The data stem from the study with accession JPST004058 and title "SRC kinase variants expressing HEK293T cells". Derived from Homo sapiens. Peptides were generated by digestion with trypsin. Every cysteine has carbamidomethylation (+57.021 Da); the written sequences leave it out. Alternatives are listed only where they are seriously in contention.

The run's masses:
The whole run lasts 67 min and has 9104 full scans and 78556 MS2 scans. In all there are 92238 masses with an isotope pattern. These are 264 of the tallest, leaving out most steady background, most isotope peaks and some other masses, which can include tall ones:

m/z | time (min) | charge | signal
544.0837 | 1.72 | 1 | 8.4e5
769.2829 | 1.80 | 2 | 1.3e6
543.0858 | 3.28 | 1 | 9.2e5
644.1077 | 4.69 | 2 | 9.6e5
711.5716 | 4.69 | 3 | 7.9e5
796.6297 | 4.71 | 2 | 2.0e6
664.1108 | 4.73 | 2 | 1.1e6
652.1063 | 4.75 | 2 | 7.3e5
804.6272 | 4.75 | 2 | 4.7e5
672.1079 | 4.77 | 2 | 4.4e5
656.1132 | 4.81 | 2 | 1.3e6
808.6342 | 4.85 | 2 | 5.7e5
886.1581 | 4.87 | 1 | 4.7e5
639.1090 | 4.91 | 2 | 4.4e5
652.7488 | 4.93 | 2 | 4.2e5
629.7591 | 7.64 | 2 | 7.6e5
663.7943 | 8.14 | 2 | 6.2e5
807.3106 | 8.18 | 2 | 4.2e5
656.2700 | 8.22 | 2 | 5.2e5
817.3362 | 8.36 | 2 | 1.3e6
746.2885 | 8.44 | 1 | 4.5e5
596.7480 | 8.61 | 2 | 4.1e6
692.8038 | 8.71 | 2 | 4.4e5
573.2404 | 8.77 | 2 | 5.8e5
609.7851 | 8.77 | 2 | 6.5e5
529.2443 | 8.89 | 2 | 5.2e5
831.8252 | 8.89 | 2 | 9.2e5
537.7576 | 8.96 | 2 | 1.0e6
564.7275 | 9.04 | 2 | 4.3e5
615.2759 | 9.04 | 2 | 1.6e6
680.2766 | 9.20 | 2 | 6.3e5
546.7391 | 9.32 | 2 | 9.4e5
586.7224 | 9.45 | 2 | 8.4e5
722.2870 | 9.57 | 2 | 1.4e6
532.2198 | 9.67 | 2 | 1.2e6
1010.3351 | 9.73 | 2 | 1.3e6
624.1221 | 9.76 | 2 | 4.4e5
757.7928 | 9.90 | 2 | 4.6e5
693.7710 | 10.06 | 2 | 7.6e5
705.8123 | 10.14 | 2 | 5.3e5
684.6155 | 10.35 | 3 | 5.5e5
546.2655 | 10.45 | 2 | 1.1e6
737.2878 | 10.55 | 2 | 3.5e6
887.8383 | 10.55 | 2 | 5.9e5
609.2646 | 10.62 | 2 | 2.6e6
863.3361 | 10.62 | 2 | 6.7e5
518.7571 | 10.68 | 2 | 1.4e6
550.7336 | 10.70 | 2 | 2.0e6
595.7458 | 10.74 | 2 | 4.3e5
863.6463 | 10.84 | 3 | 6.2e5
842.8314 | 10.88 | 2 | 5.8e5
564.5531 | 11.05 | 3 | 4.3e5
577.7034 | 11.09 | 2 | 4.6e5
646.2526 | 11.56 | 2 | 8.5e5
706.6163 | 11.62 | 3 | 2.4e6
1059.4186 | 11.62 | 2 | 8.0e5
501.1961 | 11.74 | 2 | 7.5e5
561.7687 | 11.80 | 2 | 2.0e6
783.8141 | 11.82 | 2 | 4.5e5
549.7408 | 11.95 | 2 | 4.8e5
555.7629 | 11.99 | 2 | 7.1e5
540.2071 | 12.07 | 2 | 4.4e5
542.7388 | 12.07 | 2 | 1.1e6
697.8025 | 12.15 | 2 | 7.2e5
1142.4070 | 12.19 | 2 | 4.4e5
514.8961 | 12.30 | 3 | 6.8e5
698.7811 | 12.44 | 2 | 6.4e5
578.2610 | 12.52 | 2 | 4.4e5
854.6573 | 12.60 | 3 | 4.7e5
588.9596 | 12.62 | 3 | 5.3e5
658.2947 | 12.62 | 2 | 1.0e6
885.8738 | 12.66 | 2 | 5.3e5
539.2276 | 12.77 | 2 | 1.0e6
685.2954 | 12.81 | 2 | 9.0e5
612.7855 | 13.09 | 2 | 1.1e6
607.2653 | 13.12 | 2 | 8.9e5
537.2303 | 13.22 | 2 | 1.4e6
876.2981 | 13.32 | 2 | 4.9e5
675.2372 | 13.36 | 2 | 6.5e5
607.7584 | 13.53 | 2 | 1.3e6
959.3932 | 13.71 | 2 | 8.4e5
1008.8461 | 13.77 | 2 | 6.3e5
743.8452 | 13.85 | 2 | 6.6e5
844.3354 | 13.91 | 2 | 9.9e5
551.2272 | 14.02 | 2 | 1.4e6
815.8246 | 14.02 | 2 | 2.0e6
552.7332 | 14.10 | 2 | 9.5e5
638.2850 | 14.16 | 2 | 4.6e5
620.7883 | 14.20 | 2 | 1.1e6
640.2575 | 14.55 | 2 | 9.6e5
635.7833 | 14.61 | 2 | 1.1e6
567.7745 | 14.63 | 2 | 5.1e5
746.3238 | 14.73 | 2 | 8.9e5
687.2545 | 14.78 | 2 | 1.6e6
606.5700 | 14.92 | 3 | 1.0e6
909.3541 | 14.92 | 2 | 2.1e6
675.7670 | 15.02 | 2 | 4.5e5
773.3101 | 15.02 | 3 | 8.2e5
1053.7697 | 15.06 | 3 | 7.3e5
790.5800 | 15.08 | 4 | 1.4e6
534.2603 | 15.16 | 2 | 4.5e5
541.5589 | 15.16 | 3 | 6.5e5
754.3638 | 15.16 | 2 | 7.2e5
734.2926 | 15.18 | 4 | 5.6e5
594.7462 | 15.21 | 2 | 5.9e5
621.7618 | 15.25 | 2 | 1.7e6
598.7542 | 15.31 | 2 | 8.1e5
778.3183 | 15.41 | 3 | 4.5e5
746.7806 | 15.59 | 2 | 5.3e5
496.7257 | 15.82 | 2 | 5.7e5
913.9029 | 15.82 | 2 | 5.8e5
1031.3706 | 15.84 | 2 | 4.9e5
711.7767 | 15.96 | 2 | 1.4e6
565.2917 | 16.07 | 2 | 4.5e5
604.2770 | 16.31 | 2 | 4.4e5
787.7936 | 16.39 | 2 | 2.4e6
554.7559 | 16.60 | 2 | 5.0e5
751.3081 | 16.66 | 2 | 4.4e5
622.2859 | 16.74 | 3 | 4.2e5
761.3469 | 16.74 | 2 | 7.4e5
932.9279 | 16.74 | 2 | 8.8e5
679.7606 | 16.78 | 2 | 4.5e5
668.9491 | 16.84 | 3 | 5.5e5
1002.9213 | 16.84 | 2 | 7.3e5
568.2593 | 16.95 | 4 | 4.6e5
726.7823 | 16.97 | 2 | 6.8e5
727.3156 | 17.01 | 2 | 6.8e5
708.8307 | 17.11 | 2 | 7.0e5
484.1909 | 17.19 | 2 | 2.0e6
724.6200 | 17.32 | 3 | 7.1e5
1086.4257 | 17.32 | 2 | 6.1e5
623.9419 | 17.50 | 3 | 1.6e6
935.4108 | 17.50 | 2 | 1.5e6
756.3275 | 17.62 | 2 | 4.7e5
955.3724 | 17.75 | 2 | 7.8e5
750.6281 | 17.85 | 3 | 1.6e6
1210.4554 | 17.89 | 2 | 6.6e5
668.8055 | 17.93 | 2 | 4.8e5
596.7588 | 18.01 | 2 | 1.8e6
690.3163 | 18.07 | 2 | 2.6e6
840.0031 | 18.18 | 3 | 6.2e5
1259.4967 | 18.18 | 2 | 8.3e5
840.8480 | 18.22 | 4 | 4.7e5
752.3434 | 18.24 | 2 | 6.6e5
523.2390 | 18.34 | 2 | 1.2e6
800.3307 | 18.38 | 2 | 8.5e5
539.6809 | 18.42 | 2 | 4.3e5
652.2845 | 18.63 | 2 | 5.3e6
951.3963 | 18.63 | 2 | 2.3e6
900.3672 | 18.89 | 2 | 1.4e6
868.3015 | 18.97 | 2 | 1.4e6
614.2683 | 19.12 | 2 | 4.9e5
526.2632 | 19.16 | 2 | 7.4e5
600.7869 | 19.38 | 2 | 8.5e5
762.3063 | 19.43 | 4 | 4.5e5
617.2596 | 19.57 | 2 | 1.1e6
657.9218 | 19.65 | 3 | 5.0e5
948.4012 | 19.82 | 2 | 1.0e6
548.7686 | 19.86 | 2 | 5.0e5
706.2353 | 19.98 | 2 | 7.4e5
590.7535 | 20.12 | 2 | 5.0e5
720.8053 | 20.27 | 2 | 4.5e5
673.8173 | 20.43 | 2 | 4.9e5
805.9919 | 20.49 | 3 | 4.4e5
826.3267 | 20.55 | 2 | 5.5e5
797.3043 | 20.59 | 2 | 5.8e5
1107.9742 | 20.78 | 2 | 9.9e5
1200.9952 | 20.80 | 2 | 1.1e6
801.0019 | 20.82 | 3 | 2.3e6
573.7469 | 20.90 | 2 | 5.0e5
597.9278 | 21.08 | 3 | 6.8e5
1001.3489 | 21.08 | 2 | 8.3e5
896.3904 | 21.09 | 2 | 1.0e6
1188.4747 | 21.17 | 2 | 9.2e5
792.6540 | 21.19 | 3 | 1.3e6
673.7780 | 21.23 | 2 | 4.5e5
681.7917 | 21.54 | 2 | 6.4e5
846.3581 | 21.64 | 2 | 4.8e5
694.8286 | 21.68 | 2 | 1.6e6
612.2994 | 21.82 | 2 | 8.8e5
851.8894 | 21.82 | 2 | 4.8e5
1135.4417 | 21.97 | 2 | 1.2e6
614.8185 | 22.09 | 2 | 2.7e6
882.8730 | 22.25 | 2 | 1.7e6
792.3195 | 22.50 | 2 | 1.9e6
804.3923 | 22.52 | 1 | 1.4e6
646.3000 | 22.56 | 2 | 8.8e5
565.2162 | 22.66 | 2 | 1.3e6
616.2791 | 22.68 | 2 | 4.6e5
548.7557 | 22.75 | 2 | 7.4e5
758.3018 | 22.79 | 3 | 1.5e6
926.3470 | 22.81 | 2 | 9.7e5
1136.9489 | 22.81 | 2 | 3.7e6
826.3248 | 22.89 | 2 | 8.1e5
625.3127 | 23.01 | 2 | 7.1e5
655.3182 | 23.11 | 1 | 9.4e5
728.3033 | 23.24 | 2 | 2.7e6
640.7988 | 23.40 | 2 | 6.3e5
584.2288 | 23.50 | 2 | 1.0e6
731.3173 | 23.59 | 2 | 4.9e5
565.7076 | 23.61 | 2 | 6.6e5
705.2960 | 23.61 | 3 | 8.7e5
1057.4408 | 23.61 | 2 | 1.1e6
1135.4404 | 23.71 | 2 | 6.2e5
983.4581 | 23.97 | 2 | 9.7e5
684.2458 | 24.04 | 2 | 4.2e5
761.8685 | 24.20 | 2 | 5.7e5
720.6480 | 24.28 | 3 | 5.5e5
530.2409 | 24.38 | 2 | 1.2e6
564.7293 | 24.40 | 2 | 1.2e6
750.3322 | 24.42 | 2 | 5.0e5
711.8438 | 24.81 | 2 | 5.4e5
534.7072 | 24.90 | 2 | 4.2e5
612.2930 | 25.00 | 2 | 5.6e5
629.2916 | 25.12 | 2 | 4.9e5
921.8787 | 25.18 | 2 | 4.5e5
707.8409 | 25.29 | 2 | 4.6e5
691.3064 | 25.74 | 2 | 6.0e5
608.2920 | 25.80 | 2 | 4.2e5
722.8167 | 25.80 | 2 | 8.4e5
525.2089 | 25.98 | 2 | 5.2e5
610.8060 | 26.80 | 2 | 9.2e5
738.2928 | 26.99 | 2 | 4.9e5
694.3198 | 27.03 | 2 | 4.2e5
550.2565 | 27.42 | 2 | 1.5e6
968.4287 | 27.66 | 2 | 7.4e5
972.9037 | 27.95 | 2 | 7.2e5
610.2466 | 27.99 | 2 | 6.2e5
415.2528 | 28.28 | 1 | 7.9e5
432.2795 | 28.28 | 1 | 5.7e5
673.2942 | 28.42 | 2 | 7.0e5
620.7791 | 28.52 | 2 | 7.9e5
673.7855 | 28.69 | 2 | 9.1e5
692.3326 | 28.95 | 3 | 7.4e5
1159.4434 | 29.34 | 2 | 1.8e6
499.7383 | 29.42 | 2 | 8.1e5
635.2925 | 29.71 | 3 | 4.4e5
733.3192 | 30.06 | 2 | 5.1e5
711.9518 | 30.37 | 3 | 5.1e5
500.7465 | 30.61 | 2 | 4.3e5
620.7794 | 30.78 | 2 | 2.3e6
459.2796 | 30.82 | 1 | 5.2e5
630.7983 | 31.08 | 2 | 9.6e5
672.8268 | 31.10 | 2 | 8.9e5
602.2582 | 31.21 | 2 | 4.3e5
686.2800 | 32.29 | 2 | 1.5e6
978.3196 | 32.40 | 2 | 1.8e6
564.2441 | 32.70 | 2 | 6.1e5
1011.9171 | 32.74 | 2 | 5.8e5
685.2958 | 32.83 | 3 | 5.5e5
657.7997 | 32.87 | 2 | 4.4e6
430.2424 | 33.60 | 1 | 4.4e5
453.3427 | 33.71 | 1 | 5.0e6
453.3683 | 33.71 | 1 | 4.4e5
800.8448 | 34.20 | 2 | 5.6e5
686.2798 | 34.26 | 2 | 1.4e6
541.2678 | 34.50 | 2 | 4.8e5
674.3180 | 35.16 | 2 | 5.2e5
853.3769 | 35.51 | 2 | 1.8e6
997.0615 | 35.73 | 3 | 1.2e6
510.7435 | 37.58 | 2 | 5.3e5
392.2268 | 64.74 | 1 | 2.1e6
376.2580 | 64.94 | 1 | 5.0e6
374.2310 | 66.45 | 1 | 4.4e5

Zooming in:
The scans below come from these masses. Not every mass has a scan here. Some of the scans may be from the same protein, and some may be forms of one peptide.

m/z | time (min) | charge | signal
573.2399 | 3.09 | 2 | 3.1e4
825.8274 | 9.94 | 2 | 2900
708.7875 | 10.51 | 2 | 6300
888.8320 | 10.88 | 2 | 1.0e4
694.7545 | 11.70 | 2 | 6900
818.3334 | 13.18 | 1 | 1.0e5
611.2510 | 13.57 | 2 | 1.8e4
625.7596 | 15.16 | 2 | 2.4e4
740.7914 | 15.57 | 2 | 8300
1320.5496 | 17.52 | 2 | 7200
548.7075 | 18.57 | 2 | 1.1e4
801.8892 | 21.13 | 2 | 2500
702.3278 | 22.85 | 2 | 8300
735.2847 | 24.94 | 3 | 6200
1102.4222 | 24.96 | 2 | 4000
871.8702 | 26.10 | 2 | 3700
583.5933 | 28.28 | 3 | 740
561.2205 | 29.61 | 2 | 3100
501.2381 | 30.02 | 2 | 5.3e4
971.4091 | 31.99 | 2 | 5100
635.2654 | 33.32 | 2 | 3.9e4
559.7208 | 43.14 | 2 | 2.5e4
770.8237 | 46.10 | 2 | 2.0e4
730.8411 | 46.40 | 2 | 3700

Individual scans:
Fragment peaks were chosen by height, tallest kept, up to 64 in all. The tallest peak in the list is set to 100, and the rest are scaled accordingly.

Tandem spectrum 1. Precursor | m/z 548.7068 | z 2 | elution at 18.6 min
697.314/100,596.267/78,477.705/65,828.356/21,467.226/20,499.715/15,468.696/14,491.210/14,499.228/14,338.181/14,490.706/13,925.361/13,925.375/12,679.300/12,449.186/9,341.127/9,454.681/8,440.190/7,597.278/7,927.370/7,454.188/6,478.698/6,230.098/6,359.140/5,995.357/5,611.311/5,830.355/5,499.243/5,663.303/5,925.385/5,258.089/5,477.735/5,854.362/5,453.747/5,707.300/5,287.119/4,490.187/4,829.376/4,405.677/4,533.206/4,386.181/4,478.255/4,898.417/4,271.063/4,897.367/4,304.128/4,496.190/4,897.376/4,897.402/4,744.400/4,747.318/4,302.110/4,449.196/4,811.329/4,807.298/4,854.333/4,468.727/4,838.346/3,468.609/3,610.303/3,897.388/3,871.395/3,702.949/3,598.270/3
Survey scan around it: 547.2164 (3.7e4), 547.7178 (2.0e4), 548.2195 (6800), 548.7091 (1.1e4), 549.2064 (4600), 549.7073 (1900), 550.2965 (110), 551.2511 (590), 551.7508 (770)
Rank 1: TS(ph)MTEEYR (95%) or T(ph)SMTEEYR (5%)
Protein: Far upstream element-binding protein 2 (KHSRP, Q92945)
Peak identities for the leading candidate:
mz,ion
697.314,y5
596.267,y4
828.356,y6
467.226,y3
499.715,prec-H3PO4++
338.181,y2
679.300,y5-H2O
995.357,y7
405.677,y6-H2O++
897.376,y7-H3PO4
449.196,y7-H3PO4++
811.329,y6-NH3

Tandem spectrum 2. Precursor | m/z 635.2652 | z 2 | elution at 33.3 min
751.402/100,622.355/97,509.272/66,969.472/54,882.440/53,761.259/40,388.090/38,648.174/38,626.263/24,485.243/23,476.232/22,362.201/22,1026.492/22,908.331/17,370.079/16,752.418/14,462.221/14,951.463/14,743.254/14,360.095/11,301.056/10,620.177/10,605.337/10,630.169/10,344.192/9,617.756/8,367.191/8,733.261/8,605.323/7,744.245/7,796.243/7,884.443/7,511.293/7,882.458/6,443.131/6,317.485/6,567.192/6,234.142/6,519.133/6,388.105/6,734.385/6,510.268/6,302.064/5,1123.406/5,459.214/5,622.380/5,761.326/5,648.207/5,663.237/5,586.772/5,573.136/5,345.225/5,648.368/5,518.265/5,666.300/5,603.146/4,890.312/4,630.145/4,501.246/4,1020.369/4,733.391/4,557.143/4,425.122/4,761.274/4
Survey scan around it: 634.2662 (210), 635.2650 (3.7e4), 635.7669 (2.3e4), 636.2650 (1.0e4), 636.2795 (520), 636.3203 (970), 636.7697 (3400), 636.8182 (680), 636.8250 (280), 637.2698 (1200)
Rank 1: Y(ph)GSMEIFQSK (99%)
Protein: CWF19-like protein 2 (CWF19L2, Q2TBE0)
Peak identities:
mz,ion
751.402,y6
622.355,y5
509.272,y4
969.472,y8
882.440,y7
761.259,b6
388.090,b3
648.174,b5
626.263,prec-H2O++
485.243,y8++
476.232,y8-H2O++
362.201,y3
1026.492,y9
908.331,b7
370.079,b3-H2O
951.463,y8-H2O
743.254,b6-H2O
360.095,a3
301.056,b2
620.177,a5
630.169,b5-H2O
344.192,y3-H2O
367.191,y6-H2O++
733.261,a6
605.323,y5-NH3
234.142,y2
519.133,b4
734.385,y6-NH3
1123.406,b9
890.312,b7-H2O
733.391,y6-H2O

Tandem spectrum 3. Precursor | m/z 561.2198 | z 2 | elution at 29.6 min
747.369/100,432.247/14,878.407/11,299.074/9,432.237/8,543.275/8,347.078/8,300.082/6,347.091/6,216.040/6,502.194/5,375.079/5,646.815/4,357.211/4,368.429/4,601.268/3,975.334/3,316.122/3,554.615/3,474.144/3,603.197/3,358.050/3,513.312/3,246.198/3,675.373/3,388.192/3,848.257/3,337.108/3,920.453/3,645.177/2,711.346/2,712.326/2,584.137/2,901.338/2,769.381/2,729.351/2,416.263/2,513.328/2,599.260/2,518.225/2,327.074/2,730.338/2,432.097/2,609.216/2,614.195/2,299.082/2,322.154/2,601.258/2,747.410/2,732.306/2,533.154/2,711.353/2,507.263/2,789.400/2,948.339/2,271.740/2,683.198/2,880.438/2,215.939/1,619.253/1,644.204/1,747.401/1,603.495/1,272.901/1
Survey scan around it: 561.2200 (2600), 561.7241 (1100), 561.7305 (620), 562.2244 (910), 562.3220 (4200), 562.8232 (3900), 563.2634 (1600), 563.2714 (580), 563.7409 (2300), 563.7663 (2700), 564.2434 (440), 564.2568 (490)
Rank 1: Y(ph)MWEGEVK (98%)
Protein: Zinc finger protein 318 (ZNF318, Q5VUA4)
Peak identities:
mz,ion
747.369,y6
432.247,y4
878.407,y7
543.275,y5-H2O
347.078,a2
216.040,a1
502.194,int WEGE
375.079,b2
357.211,y3-H2O
975.334,b7
729.351,y6-H2O
730.338,y6-NH3

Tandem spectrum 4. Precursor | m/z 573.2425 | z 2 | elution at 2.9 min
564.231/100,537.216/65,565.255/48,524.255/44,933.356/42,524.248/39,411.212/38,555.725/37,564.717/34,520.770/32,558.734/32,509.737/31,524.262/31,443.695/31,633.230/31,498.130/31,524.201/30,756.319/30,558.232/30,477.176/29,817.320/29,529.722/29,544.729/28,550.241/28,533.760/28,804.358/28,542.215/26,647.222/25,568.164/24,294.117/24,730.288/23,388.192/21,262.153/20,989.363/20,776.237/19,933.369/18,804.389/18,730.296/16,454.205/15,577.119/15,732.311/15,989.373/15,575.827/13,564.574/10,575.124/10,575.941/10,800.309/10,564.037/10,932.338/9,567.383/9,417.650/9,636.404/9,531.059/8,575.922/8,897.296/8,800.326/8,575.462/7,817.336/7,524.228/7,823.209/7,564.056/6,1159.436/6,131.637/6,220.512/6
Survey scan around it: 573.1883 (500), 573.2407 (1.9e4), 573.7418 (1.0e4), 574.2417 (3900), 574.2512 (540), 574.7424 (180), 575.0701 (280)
Rank 1: GRDSPY(ph)QSR (90%) or GRDSPYQS(ph)R (10%)
Protein: Serine/arginine-rich splicing factor 9 (SRSF9, Q13242)
Peak identities for the leading candidate:
mz,ion
564.231,prec-H2O++
524.255,prec-H3PO4++
564.717,prec-NH3++
633.230,y4
477.176,b8-H2O++
817.320,y6
544.729,y8++
262.153,y2
730.296,y5
800.309,y6-NH3
932.338,y7

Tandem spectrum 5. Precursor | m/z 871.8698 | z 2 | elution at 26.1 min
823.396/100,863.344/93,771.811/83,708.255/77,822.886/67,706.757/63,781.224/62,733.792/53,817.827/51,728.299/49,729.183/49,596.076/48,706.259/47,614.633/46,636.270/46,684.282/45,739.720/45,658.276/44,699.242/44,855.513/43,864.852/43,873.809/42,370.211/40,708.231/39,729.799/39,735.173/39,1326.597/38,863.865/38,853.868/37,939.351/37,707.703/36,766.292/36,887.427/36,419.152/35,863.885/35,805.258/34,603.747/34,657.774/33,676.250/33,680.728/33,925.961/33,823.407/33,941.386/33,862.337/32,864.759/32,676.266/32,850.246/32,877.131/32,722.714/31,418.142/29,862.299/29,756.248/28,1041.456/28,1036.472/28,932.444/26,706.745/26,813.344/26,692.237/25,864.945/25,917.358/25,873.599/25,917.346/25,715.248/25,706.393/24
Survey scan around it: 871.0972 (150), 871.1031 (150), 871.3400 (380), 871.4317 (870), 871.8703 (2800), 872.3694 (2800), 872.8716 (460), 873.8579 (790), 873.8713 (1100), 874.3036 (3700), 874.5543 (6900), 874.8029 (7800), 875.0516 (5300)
Rank 1: IHSDCAANQQVTY(ph)R (30%) or IHSDCAANQQVT(ph)YR (15%) or IHS(ph)DCAANQQVTYR (10%)
Protein: Desmoglein-1 (DSG1, Q02413), if the peptide is right
Peak identities for the leading candidate:
mz,ion
863.344,prec-NH3++
822.886,prec-H3PO4++
728.299,y5-H2O
684.282,b6
418.142,y2
1041.456,y8-H2O

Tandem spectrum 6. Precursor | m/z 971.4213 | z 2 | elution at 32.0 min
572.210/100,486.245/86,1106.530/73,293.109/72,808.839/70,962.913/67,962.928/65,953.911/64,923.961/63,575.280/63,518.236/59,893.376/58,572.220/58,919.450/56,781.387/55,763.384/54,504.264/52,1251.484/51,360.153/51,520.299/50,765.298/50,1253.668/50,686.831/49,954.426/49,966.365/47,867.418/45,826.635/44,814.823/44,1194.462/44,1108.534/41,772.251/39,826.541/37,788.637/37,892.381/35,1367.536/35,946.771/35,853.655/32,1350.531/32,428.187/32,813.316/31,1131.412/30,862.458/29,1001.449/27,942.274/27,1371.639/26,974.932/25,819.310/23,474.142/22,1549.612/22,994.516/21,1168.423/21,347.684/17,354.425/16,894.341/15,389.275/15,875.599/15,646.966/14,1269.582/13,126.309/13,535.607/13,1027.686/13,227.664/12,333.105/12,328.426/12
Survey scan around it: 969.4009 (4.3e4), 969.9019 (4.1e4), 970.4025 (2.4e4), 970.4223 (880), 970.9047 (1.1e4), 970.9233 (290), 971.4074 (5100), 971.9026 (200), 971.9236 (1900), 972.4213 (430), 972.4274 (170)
Rank 1: ASIGY(ph)TYEDSTVAEVEK (90%)
Protein: CLK4-associating serine/arginine rich protein (CLASRP, Q8N2M8)
Peak identities:
mz,ion
572.210,b5
1106.530,y10
962.913,prec-NH3++
504.264,y4
892.381,y15++
1367.536,b12
862.458,y8
1549.612,b14-H2O
1269.582,y11

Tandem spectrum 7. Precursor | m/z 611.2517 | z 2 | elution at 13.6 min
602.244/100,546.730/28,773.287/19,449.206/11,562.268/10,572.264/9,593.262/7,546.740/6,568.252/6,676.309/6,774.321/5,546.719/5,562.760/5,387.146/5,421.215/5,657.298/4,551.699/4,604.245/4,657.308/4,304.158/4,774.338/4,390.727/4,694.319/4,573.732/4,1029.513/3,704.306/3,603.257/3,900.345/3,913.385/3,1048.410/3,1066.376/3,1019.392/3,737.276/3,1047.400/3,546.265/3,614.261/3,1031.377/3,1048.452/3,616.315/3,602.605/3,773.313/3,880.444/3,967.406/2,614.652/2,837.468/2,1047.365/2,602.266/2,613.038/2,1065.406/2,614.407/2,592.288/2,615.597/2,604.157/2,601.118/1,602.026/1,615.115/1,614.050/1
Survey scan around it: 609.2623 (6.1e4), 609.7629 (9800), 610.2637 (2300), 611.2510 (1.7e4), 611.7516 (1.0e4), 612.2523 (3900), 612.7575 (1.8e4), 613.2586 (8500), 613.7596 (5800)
Rank 1: EYRPEY(ph)ER (95%)
Protein: GPN-loop GTPase 1 (GPN1, Q9HCN4)
Peak identities:
mz,ion
602.244,prec-H2O++
546.730,y7++
773.287,y5
449.206,b3
562.268,prec-H3PO4++
387.146,y5++
421.215,a3
657.298,b5-H2O
304.158,y2
900.345,b6-H2O
546.265,b4
1047.365,b7

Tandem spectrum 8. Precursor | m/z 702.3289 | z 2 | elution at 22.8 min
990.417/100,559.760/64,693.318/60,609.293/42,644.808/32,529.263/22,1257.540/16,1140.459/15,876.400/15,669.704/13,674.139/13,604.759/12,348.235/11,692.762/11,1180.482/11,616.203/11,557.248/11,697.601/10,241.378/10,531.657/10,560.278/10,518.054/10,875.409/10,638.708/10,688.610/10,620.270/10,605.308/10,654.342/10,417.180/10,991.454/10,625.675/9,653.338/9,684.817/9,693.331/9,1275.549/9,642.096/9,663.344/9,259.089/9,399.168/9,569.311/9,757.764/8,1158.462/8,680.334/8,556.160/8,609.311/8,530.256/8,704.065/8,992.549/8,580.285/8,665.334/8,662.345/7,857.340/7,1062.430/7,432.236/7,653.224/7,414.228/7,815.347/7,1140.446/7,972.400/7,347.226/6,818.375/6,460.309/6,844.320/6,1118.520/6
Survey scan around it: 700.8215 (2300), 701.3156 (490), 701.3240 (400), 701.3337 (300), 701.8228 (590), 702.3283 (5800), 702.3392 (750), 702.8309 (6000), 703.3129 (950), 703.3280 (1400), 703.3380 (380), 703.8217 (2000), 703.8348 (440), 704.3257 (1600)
Rank 1: DAVKN(deam)GDY(ph)ITVK (25%)
Protein: M-phase phosphoprotein 8 (MPHOSPH8, Q99549), if the peptide is right
Peak identities:
mz,ion
990.417,y8
559.760,y9++
693.318,prec-H2O++
609.293,y10++
644.808,y11++
529.263,b5
1257.540,b11
1140.459,b10-H2O
620.270,b11-H2O++
653.338,prec-H3PO4++
1158.462,b10
414.228,b4
972.400,y8-H2O
347.226,y3
818.375,y6
460.309,y4
1118.520,y9

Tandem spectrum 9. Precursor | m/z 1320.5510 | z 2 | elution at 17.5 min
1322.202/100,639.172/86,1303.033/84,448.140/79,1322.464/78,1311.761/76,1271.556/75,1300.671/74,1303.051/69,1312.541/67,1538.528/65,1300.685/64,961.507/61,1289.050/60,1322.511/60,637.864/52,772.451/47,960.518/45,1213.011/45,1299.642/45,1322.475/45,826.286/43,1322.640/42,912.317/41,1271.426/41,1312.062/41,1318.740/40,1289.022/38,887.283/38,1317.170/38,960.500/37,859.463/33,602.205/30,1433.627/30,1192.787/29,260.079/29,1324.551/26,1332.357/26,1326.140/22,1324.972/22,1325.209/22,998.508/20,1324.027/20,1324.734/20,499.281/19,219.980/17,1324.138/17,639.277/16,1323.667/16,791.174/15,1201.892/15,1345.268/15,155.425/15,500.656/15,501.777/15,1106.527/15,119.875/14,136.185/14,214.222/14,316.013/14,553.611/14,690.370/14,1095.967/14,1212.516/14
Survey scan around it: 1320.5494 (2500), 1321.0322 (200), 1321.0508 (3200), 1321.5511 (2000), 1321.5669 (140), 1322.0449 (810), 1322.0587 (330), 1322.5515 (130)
Rank 1: M(ox)AEESSSSSSSSS(ph)PTAATSQQQQLK (30%) or M(ox)AEESSSSSSS(ph)SSPTAATSQQQQLK (5%) or M(ox)AEESSSSSSSS(ph)SPTAATSQQQQLK (5%) or M(ox)AEESSSSSS(ph)SSSPTAATSQQQQLK (5%)
Protein: Cullin-4B (CUL4B, Q13620), if the peptide is right
Peak identities for the leading candidate:
mz,ion
1271.556,prec-H3PO4++
1538.528,b15
1300.685,y12
960.518,y8
912.317,b9
1312.062,prec-NH3++
859.463,y7
499.281,y4-NH3

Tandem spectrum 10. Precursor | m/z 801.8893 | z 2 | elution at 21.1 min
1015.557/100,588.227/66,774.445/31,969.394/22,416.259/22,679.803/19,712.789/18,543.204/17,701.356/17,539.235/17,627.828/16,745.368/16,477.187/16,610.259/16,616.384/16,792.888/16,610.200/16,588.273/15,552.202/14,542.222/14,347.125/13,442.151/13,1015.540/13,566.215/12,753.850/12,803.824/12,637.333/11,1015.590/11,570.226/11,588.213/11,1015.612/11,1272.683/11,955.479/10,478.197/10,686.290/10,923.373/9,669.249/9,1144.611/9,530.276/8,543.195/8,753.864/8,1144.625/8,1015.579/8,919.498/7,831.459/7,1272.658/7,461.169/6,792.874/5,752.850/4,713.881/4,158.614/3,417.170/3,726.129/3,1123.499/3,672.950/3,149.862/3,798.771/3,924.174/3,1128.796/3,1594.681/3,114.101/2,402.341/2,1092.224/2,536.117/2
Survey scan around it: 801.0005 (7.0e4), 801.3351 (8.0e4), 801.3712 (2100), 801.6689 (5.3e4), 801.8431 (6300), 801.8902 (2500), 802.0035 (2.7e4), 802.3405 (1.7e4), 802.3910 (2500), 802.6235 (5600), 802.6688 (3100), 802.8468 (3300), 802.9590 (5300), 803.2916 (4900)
Rank 1: NSEEQPSGGTTVLQR (98%)
Protein: Angiomotin (AMOT, Q4VCS5)
Peak identities:
mz,ion
1015.557,y10
588.227,b5
774.445,y7
969.394,b10-H2O
416.259,y3
701.356,y13++
627.828,y12-H2O++
616.384,y5
792.888,prec-H2O++
442.151,b4-H2O
570.226,b5-H2O
831.459,y8
1272.658,y12

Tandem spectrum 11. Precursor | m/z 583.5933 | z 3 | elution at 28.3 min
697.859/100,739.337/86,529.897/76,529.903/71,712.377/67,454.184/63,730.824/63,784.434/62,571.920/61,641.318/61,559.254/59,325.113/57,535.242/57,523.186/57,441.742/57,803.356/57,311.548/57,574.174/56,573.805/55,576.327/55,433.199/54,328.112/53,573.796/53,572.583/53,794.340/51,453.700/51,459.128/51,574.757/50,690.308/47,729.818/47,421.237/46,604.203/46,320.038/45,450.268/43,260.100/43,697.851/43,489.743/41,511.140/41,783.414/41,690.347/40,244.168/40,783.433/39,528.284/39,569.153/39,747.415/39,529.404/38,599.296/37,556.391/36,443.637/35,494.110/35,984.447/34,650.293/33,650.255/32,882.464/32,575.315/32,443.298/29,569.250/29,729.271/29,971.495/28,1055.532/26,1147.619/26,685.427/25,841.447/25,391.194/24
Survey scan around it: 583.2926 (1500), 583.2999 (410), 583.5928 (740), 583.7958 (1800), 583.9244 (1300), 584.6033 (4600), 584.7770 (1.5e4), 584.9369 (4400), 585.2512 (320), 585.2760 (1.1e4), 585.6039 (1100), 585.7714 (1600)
Rank 1: GSQSY(ph)YTVAHAISER (45%) or GSQSYY(ph)TVAHAISER (20%) or GSQS(ph)YYTVAHAISER (15%) or GS(ph)QSYYTVAHAISER (5%)
Protein: SWI/SNF-related matrix-associated actin-dependent regulator of chromatin subfamily A member 2 (SMARCA2, P51531)
Peak identities for the leading candidate:
mz,ion
712.377,y6
441.742,y8++
573.796,y10++
794.340,y13-NH3++
729.818,y12-H2O++
783.414,y7
882.464,y8
575.315,y5
391.194,y3

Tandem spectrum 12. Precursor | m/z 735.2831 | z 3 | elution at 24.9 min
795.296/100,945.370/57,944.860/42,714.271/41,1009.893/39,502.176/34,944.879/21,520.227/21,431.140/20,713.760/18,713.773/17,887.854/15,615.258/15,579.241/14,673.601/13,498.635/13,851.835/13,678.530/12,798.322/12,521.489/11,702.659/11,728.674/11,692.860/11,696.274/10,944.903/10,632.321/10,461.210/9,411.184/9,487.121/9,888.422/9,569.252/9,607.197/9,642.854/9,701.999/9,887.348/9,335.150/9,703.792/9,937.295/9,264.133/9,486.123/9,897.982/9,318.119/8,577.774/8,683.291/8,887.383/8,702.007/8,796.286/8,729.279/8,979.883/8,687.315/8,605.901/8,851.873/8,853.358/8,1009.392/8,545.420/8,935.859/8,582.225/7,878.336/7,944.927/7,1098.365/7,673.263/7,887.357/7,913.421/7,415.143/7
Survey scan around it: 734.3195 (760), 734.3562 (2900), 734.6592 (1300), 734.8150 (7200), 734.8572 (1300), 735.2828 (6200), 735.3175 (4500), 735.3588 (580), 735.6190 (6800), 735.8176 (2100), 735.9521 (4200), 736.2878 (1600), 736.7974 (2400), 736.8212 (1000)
Rank 1: DAEDAIYGRN(deam)GY(ph)DYGQCR (85%)
Protein: Serine/arginine-rich splicing factor 9 (SRSF9, Q13242)
Peak identities:
mz,ion
795.296,y12++
502.176,b5
944.879,y15++
520.227,y4
431.140,b4
713.760,y11++
615.258,b6
673.601,y16+++ iso1
851.835,y13++
798.322,y6
607.197,y9++
335.150,y2
318.119,y2-NH3
683.291,y5
729.279,prec-H2O+++
1009.392,y16++
935.859,y15-H2O++
878.336,y14-H2O++
1098.365,y8
673.263,y16+++
887.357,y14++

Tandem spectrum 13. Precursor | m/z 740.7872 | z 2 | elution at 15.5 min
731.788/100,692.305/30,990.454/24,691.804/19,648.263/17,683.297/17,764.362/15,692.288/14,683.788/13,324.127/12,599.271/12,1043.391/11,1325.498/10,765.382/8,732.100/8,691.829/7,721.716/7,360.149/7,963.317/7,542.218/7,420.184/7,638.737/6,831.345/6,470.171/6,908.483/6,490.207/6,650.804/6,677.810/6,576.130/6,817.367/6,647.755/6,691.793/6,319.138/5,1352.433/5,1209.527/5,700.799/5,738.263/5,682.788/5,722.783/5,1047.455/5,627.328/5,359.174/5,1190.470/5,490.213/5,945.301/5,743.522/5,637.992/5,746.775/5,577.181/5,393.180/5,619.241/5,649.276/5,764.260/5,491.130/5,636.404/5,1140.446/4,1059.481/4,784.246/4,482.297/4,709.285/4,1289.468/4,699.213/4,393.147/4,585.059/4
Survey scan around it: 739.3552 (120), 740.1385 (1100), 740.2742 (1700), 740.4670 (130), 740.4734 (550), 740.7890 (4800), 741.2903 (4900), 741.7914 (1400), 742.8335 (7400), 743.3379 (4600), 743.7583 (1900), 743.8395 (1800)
Rank 1: no reliable match

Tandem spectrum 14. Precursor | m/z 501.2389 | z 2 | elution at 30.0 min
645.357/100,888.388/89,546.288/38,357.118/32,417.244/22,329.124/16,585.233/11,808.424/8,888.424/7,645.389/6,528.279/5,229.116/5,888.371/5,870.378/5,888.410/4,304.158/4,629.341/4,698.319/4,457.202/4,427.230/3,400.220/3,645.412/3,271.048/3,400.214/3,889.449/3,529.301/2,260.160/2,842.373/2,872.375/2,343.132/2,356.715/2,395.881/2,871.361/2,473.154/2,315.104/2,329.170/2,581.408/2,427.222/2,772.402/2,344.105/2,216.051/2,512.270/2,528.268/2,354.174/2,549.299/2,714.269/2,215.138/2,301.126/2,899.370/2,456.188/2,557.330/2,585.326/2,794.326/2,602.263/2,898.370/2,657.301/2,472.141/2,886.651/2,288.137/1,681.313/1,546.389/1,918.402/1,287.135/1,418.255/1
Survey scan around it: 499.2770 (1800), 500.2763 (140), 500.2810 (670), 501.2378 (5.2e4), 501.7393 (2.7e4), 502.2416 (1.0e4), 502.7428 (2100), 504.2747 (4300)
Rank 1: IY(ph)VEIER (99%)
Protein: 26S proteasome non-ATPase regulatory subunit 12 (PSMD12, O00232)
Peak identities:
mz,ion
645.357,y5
888.388,y6
546.288,y4
357.118,b2
417.244,y3
329.124,a2
585.233,b4
528.279,y4-H2O
870.378,y6-H2O
304.158,y2
698.319,b5
400.220,y3-NH3
871.361,y6-NH3
456.188,b3
287.135,y2-NH3

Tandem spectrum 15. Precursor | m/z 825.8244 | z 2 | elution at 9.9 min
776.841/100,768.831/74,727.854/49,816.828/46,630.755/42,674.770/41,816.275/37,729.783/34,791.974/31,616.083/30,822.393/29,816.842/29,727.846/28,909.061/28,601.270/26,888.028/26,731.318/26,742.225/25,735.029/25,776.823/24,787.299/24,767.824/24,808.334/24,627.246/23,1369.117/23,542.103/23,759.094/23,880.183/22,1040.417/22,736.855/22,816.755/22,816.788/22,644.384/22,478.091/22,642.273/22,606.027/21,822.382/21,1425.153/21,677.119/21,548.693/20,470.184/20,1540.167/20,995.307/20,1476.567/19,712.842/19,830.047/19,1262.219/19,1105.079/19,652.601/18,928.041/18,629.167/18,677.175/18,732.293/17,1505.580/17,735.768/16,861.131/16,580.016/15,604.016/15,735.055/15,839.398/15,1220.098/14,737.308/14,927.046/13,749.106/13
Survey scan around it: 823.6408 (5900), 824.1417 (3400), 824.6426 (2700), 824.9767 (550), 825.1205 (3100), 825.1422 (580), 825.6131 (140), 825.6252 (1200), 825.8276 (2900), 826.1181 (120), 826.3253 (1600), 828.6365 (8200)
Rank 1: SSESPSSS(ph)PSS(ph)PARK (15%) or SSESPSSS(ph)PS(ph)SPARK (10%) or SSESPS(ph)SSPSS(ph)PARK (10%) or SSESPSS(ph)SPSS(ph)PARK (10%)
Protein: Protein DOP1B (DOP1B, Q9Y3R5), if the peptide is right
Peak identities for the leading candidate:
mz,ion
776.841,prec-H3PO4++
816.828,prec-H2O++
630.755,y11++
729.783,y13-H2O++
822.382,y7
470.184,b5-H2O
1476.567,y13

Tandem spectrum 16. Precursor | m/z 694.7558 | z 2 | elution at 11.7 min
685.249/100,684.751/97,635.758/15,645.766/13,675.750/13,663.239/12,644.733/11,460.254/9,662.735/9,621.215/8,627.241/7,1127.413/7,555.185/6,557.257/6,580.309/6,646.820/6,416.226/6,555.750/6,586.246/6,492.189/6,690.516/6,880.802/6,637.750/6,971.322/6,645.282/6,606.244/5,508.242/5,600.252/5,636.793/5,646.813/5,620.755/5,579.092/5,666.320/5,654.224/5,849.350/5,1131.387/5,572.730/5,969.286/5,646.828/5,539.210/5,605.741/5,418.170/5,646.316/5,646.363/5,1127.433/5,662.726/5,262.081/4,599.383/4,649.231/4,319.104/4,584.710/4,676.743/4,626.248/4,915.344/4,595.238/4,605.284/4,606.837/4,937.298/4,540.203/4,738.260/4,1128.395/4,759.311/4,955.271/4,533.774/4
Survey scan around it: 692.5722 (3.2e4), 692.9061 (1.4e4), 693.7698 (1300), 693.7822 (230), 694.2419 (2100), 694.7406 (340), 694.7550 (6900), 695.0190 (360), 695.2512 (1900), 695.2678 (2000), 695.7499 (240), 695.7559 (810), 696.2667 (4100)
Rank 1: TCGVNDDES(ph)PSK (65%) or TCGVNDDESPS(ph)K (25%)
Protein: DNA helicase B (HELB, Q8NG08)
Peak identities for the leading candidate:
mz,ion
645.766,prec-H3PO4++
627.241,y5
971.322,y8
418.170,b4
1127.433,y10
262.081,b2
319.104,b3
595.238,y11-H3PO4++
759.311,y7-H3PO4

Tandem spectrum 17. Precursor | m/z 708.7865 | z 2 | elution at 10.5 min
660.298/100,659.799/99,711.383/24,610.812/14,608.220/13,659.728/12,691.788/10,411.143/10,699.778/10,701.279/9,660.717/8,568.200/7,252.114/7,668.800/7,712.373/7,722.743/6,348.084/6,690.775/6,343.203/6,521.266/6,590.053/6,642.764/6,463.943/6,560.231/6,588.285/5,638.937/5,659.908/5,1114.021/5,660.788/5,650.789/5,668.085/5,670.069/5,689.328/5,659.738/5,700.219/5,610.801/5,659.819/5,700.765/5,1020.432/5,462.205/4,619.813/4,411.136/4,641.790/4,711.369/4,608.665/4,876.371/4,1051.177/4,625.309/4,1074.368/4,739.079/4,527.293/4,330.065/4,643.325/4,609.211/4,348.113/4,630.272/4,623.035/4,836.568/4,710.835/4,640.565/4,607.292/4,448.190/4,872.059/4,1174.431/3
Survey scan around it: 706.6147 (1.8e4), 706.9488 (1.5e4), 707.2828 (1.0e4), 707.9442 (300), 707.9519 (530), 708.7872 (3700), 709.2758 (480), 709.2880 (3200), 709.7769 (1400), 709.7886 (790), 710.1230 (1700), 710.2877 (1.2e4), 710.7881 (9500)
Rank 1: S(ph)RSQS(ph)PSPSPAR (60%) or SRS(ph)QS(ph)PSPSPAR (25%)
Protein: CLK4-associating serine/arginine rich protein (CLASRP, Q8N2M8)
Peak identities for the leading candidate:
mz,ion
660.298,prec-H3PO4++ iso1
659.799,prec-H3PO4++
711.383,y7
608.220,b5-H3PO4
699.778,prec-H2O++
343.203,y3
411.136,b3
1074.368,b9
527.293,y5

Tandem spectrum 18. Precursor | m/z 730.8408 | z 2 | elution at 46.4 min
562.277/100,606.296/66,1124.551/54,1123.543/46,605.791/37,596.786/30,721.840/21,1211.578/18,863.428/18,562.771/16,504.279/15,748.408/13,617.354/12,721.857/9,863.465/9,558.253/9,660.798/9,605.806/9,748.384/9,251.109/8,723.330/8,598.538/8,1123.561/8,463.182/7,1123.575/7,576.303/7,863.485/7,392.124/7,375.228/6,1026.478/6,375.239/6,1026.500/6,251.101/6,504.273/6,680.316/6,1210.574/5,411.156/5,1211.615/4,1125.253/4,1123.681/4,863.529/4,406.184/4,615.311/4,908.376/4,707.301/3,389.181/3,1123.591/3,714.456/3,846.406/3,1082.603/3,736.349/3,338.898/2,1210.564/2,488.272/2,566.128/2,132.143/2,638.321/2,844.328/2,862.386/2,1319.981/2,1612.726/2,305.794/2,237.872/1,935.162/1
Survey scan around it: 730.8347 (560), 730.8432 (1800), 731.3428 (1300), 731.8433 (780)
Rank 1: SYSPYDMLESIR (99%)
Protein: Annexin A2 (ANXA2, P07355) (or a close relative)
Peak identities:
mz,ion
562.277,y9++
1123.543,y9
605.791,y10++
596.786,y10-H2O++
721.840,prec-H2O++
863.428,y7
504.279,y4
748.408,y6
617.354,y5
463.182,int SPYD
375.239,y3
1026.500,y8
251.101,b2
1210.574,y10
846.406,y7-NH3
844.328,b7

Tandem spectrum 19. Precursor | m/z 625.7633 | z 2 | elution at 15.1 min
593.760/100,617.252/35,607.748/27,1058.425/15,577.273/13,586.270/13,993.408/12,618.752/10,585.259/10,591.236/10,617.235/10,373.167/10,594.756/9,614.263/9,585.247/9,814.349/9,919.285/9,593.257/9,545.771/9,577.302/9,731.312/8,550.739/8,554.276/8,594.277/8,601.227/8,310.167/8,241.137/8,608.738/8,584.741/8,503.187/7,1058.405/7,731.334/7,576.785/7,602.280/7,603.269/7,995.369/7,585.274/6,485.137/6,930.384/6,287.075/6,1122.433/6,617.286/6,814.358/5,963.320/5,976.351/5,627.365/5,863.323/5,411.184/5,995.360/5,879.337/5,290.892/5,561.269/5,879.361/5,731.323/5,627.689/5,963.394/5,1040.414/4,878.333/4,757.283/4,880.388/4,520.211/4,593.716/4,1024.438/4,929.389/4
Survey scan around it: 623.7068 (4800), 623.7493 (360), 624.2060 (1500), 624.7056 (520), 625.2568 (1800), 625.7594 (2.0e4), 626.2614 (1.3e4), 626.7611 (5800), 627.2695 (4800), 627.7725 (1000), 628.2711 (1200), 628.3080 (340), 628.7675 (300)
Rank 1: KEDM(ox)EY(ph)ALR (99%)
Protein: Serine/arginine-rich splicing factor 9 (SRSF9, Q13242)
Peak identities:
mz,ion
593.760,prec-CH4SO++
617.252,prec-NH3++
1058.425,y8-CH4SO
373.167,b3
585.247,y4-NH3
814.349,y6-CH4SO
731.312,y5
503.187,b4-NH3
1058.405,b8-H2O
602.280,y4
1122.433,y8
963.320,b7
976.351,y7-NH3
878.333,y6
520.211,b4

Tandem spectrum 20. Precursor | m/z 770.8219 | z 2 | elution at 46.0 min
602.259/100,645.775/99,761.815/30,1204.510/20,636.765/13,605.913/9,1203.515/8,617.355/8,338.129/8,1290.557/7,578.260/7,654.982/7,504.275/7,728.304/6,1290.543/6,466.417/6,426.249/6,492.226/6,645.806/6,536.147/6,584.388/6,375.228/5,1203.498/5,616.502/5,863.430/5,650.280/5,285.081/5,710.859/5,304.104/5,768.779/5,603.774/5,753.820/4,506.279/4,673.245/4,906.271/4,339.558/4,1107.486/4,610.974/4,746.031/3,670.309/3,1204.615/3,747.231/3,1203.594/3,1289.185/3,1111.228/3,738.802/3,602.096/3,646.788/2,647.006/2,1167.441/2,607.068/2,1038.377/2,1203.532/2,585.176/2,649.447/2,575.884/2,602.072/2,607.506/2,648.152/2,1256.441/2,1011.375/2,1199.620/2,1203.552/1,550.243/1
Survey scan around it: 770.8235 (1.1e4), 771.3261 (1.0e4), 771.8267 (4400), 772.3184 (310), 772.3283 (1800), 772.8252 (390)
Compared with scan 18, this peptide measures about 79.96 Da heavier. Shared peaks include scan 18's y4, y5 and y7. Moved by the same mass, divided by the ion's charge: that scan's y9 to 1203.515, y9++ to 602.259, y10 to 1290.543, y10++ to 645.775.
Rank 1: SYSPY(ph)DMLESIR (99%)
Protein: Annexin A2 (ANXA2, P07355) (or a close relative)
Peak identities:
mz,ion
602.259,y9++
645.775,y10++
761.815,prec-H2O++
636.765,y10-H2O++
1203.515,y9
617.355,y5
338.129,b3
504.275,y4
1290.543,y10
375.228,y3
863.430,y7
906.271,b7-H2O

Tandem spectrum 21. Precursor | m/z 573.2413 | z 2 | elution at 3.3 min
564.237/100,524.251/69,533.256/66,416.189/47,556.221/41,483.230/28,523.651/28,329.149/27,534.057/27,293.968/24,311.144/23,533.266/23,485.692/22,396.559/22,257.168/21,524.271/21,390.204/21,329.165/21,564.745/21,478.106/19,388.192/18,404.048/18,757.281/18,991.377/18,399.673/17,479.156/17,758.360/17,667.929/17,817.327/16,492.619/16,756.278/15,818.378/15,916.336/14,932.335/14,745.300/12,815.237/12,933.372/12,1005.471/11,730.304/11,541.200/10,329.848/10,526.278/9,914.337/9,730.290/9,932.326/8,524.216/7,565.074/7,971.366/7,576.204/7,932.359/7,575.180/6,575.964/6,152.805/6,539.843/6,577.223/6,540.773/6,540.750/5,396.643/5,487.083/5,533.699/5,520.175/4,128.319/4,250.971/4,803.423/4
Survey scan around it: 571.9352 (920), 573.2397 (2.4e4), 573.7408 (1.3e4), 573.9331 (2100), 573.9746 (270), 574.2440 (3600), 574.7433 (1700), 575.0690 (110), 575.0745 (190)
Same precursor as scan 4 and at about the same time. Shared peaks include scan 4's y5, y6 and y7.
Rank 1: GRDSPY(ph)QSR (99%)
Protein: Serine/arginine-rich splicing factor 9 (SRSF9, Q13242)
Peak identities:
mz,ion
564.237,prec-H2O++
524.251,prec-H3PO4++
416.189,b4
311.144,b3-H2O
390.204,y3
388.192,a4
817.327,y6
756.278,b6
914.337,y7-H2O
730.290,y5
971.366,b8
932.359,y7

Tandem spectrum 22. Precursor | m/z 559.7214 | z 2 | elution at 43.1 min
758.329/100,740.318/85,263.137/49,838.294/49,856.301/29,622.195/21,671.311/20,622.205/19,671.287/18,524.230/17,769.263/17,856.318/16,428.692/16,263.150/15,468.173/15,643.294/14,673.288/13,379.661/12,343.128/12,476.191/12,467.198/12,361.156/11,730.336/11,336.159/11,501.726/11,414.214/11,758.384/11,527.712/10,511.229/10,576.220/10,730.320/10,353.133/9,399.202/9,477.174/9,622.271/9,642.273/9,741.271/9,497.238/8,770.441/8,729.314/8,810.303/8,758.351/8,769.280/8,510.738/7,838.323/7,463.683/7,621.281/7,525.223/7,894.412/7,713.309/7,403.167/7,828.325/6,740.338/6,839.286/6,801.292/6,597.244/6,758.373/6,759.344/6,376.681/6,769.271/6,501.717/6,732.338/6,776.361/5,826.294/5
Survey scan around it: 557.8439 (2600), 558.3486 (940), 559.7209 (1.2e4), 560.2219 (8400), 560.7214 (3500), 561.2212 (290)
Rank 1: GS(ph)PHYFSPF (99%)
Protein: Serine/arginine-rich splicing factor 9 (SRSF9, Q13242)
Peak identities:
mz,ion
758.329,b7-H3PO4
263.137,y2
838.294,b7-H2O
856.301,b7
622.205,b5
671.287,b6-H3PO4
524.230,b5-H3PO4
468.173,b8-H2O++
379.661,b7-H3PO4++
361.156,b4-H3PO4
477.174,b8++
741.271,a6
497.238,y4
510.738,prec-H3PO4++
894.412,y7
769.271,b6

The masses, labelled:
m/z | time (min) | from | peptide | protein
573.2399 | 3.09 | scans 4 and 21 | GRDSPY(ph)QSR | SRSF9
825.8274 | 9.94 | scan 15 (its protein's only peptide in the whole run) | SSESPSSS(ph)PSS(ph)PARK (only a guess) | DOP1B, if the peptide is right (rests on one peptide)
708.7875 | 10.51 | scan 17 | S(ph)RSQS(ph)PSPSPAR (site uncertain) | CLASRP
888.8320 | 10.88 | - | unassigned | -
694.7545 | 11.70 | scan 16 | TCGVNDDES(ph)PSK (site uncertain) | HELB
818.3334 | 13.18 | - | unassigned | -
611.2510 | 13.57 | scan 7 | EYRPEY(ph)ER | GPN1
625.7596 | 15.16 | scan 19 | KEDM(ox)EY(ph)ALR | SRSF9
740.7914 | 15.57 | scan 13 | unassigned | -
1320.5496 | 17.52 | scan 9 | M(ox)AEESSSSSSSSS(ph)PTAATSQQQQLK (only a guess) | CUL4B, if the peptide is right
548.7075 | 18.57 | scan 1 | TS(ph)MTEEYR (site uncertain) | KHSRP
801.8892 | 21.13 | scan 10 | NSEEQPSGGTTVLQR | AMOT
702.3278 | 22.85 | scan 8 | DAVKN(deam)GDY(ph)ITVK (only a guess) | MPHOSPH8, if the peptide is right
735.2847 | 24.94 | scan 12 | DAEDAIYGRN(deam)GY(ph)DYGQCR | SRSF9
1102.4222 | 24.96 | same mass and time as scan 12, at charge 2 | DAEDAIYGRN(deam)GY(ph)DYGQCR | SRSF9
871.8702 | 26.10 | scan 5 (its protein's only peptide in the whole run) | IHSDCAANQQVTY(ph)R (only a guess) | DSG1, if the peptide is right (rests on one peptide)
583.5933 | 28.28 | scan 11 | GSQSY(ph)YTVAHAISER (site uncertain) | SMARCA2
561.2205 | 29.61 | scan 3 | Y(ph)MWEGEVK | ZNF318
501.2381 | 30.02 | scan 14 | IY(ph)VEIER | PSMD12
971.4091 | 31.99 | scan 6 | ASIGY(ph)TYEDSTVAEVEK | CLASRP
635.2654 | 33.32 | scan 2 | Y(ph)GSMEIFQSK | CWF19L2
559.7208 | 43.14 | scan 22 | GS(ph)PHYFSPF | SRSF9
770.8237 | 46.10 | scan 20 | SYSPY(ph)DMLESIR | ANXA2 (or a close relative)
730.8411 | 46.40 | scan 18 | SYSPYDMLESIR | ANXA2 (or a close relative)

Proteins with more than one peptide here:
- Scans 4, 12, 19, 21 and 22: 4 peptides of Serine/arginine-rich splicing factor 9 (SRSF9, Q13242). These scans cover residues 64-81, 155-163 and 201-218 of its 221 residues.
- Scans 6 and 17: 2 peptides of CLK4-associating serine/arginine rich protein (CLASRP, Q8N2M8). These scans cover residues 161-177 and 527-538 of its 674 residues.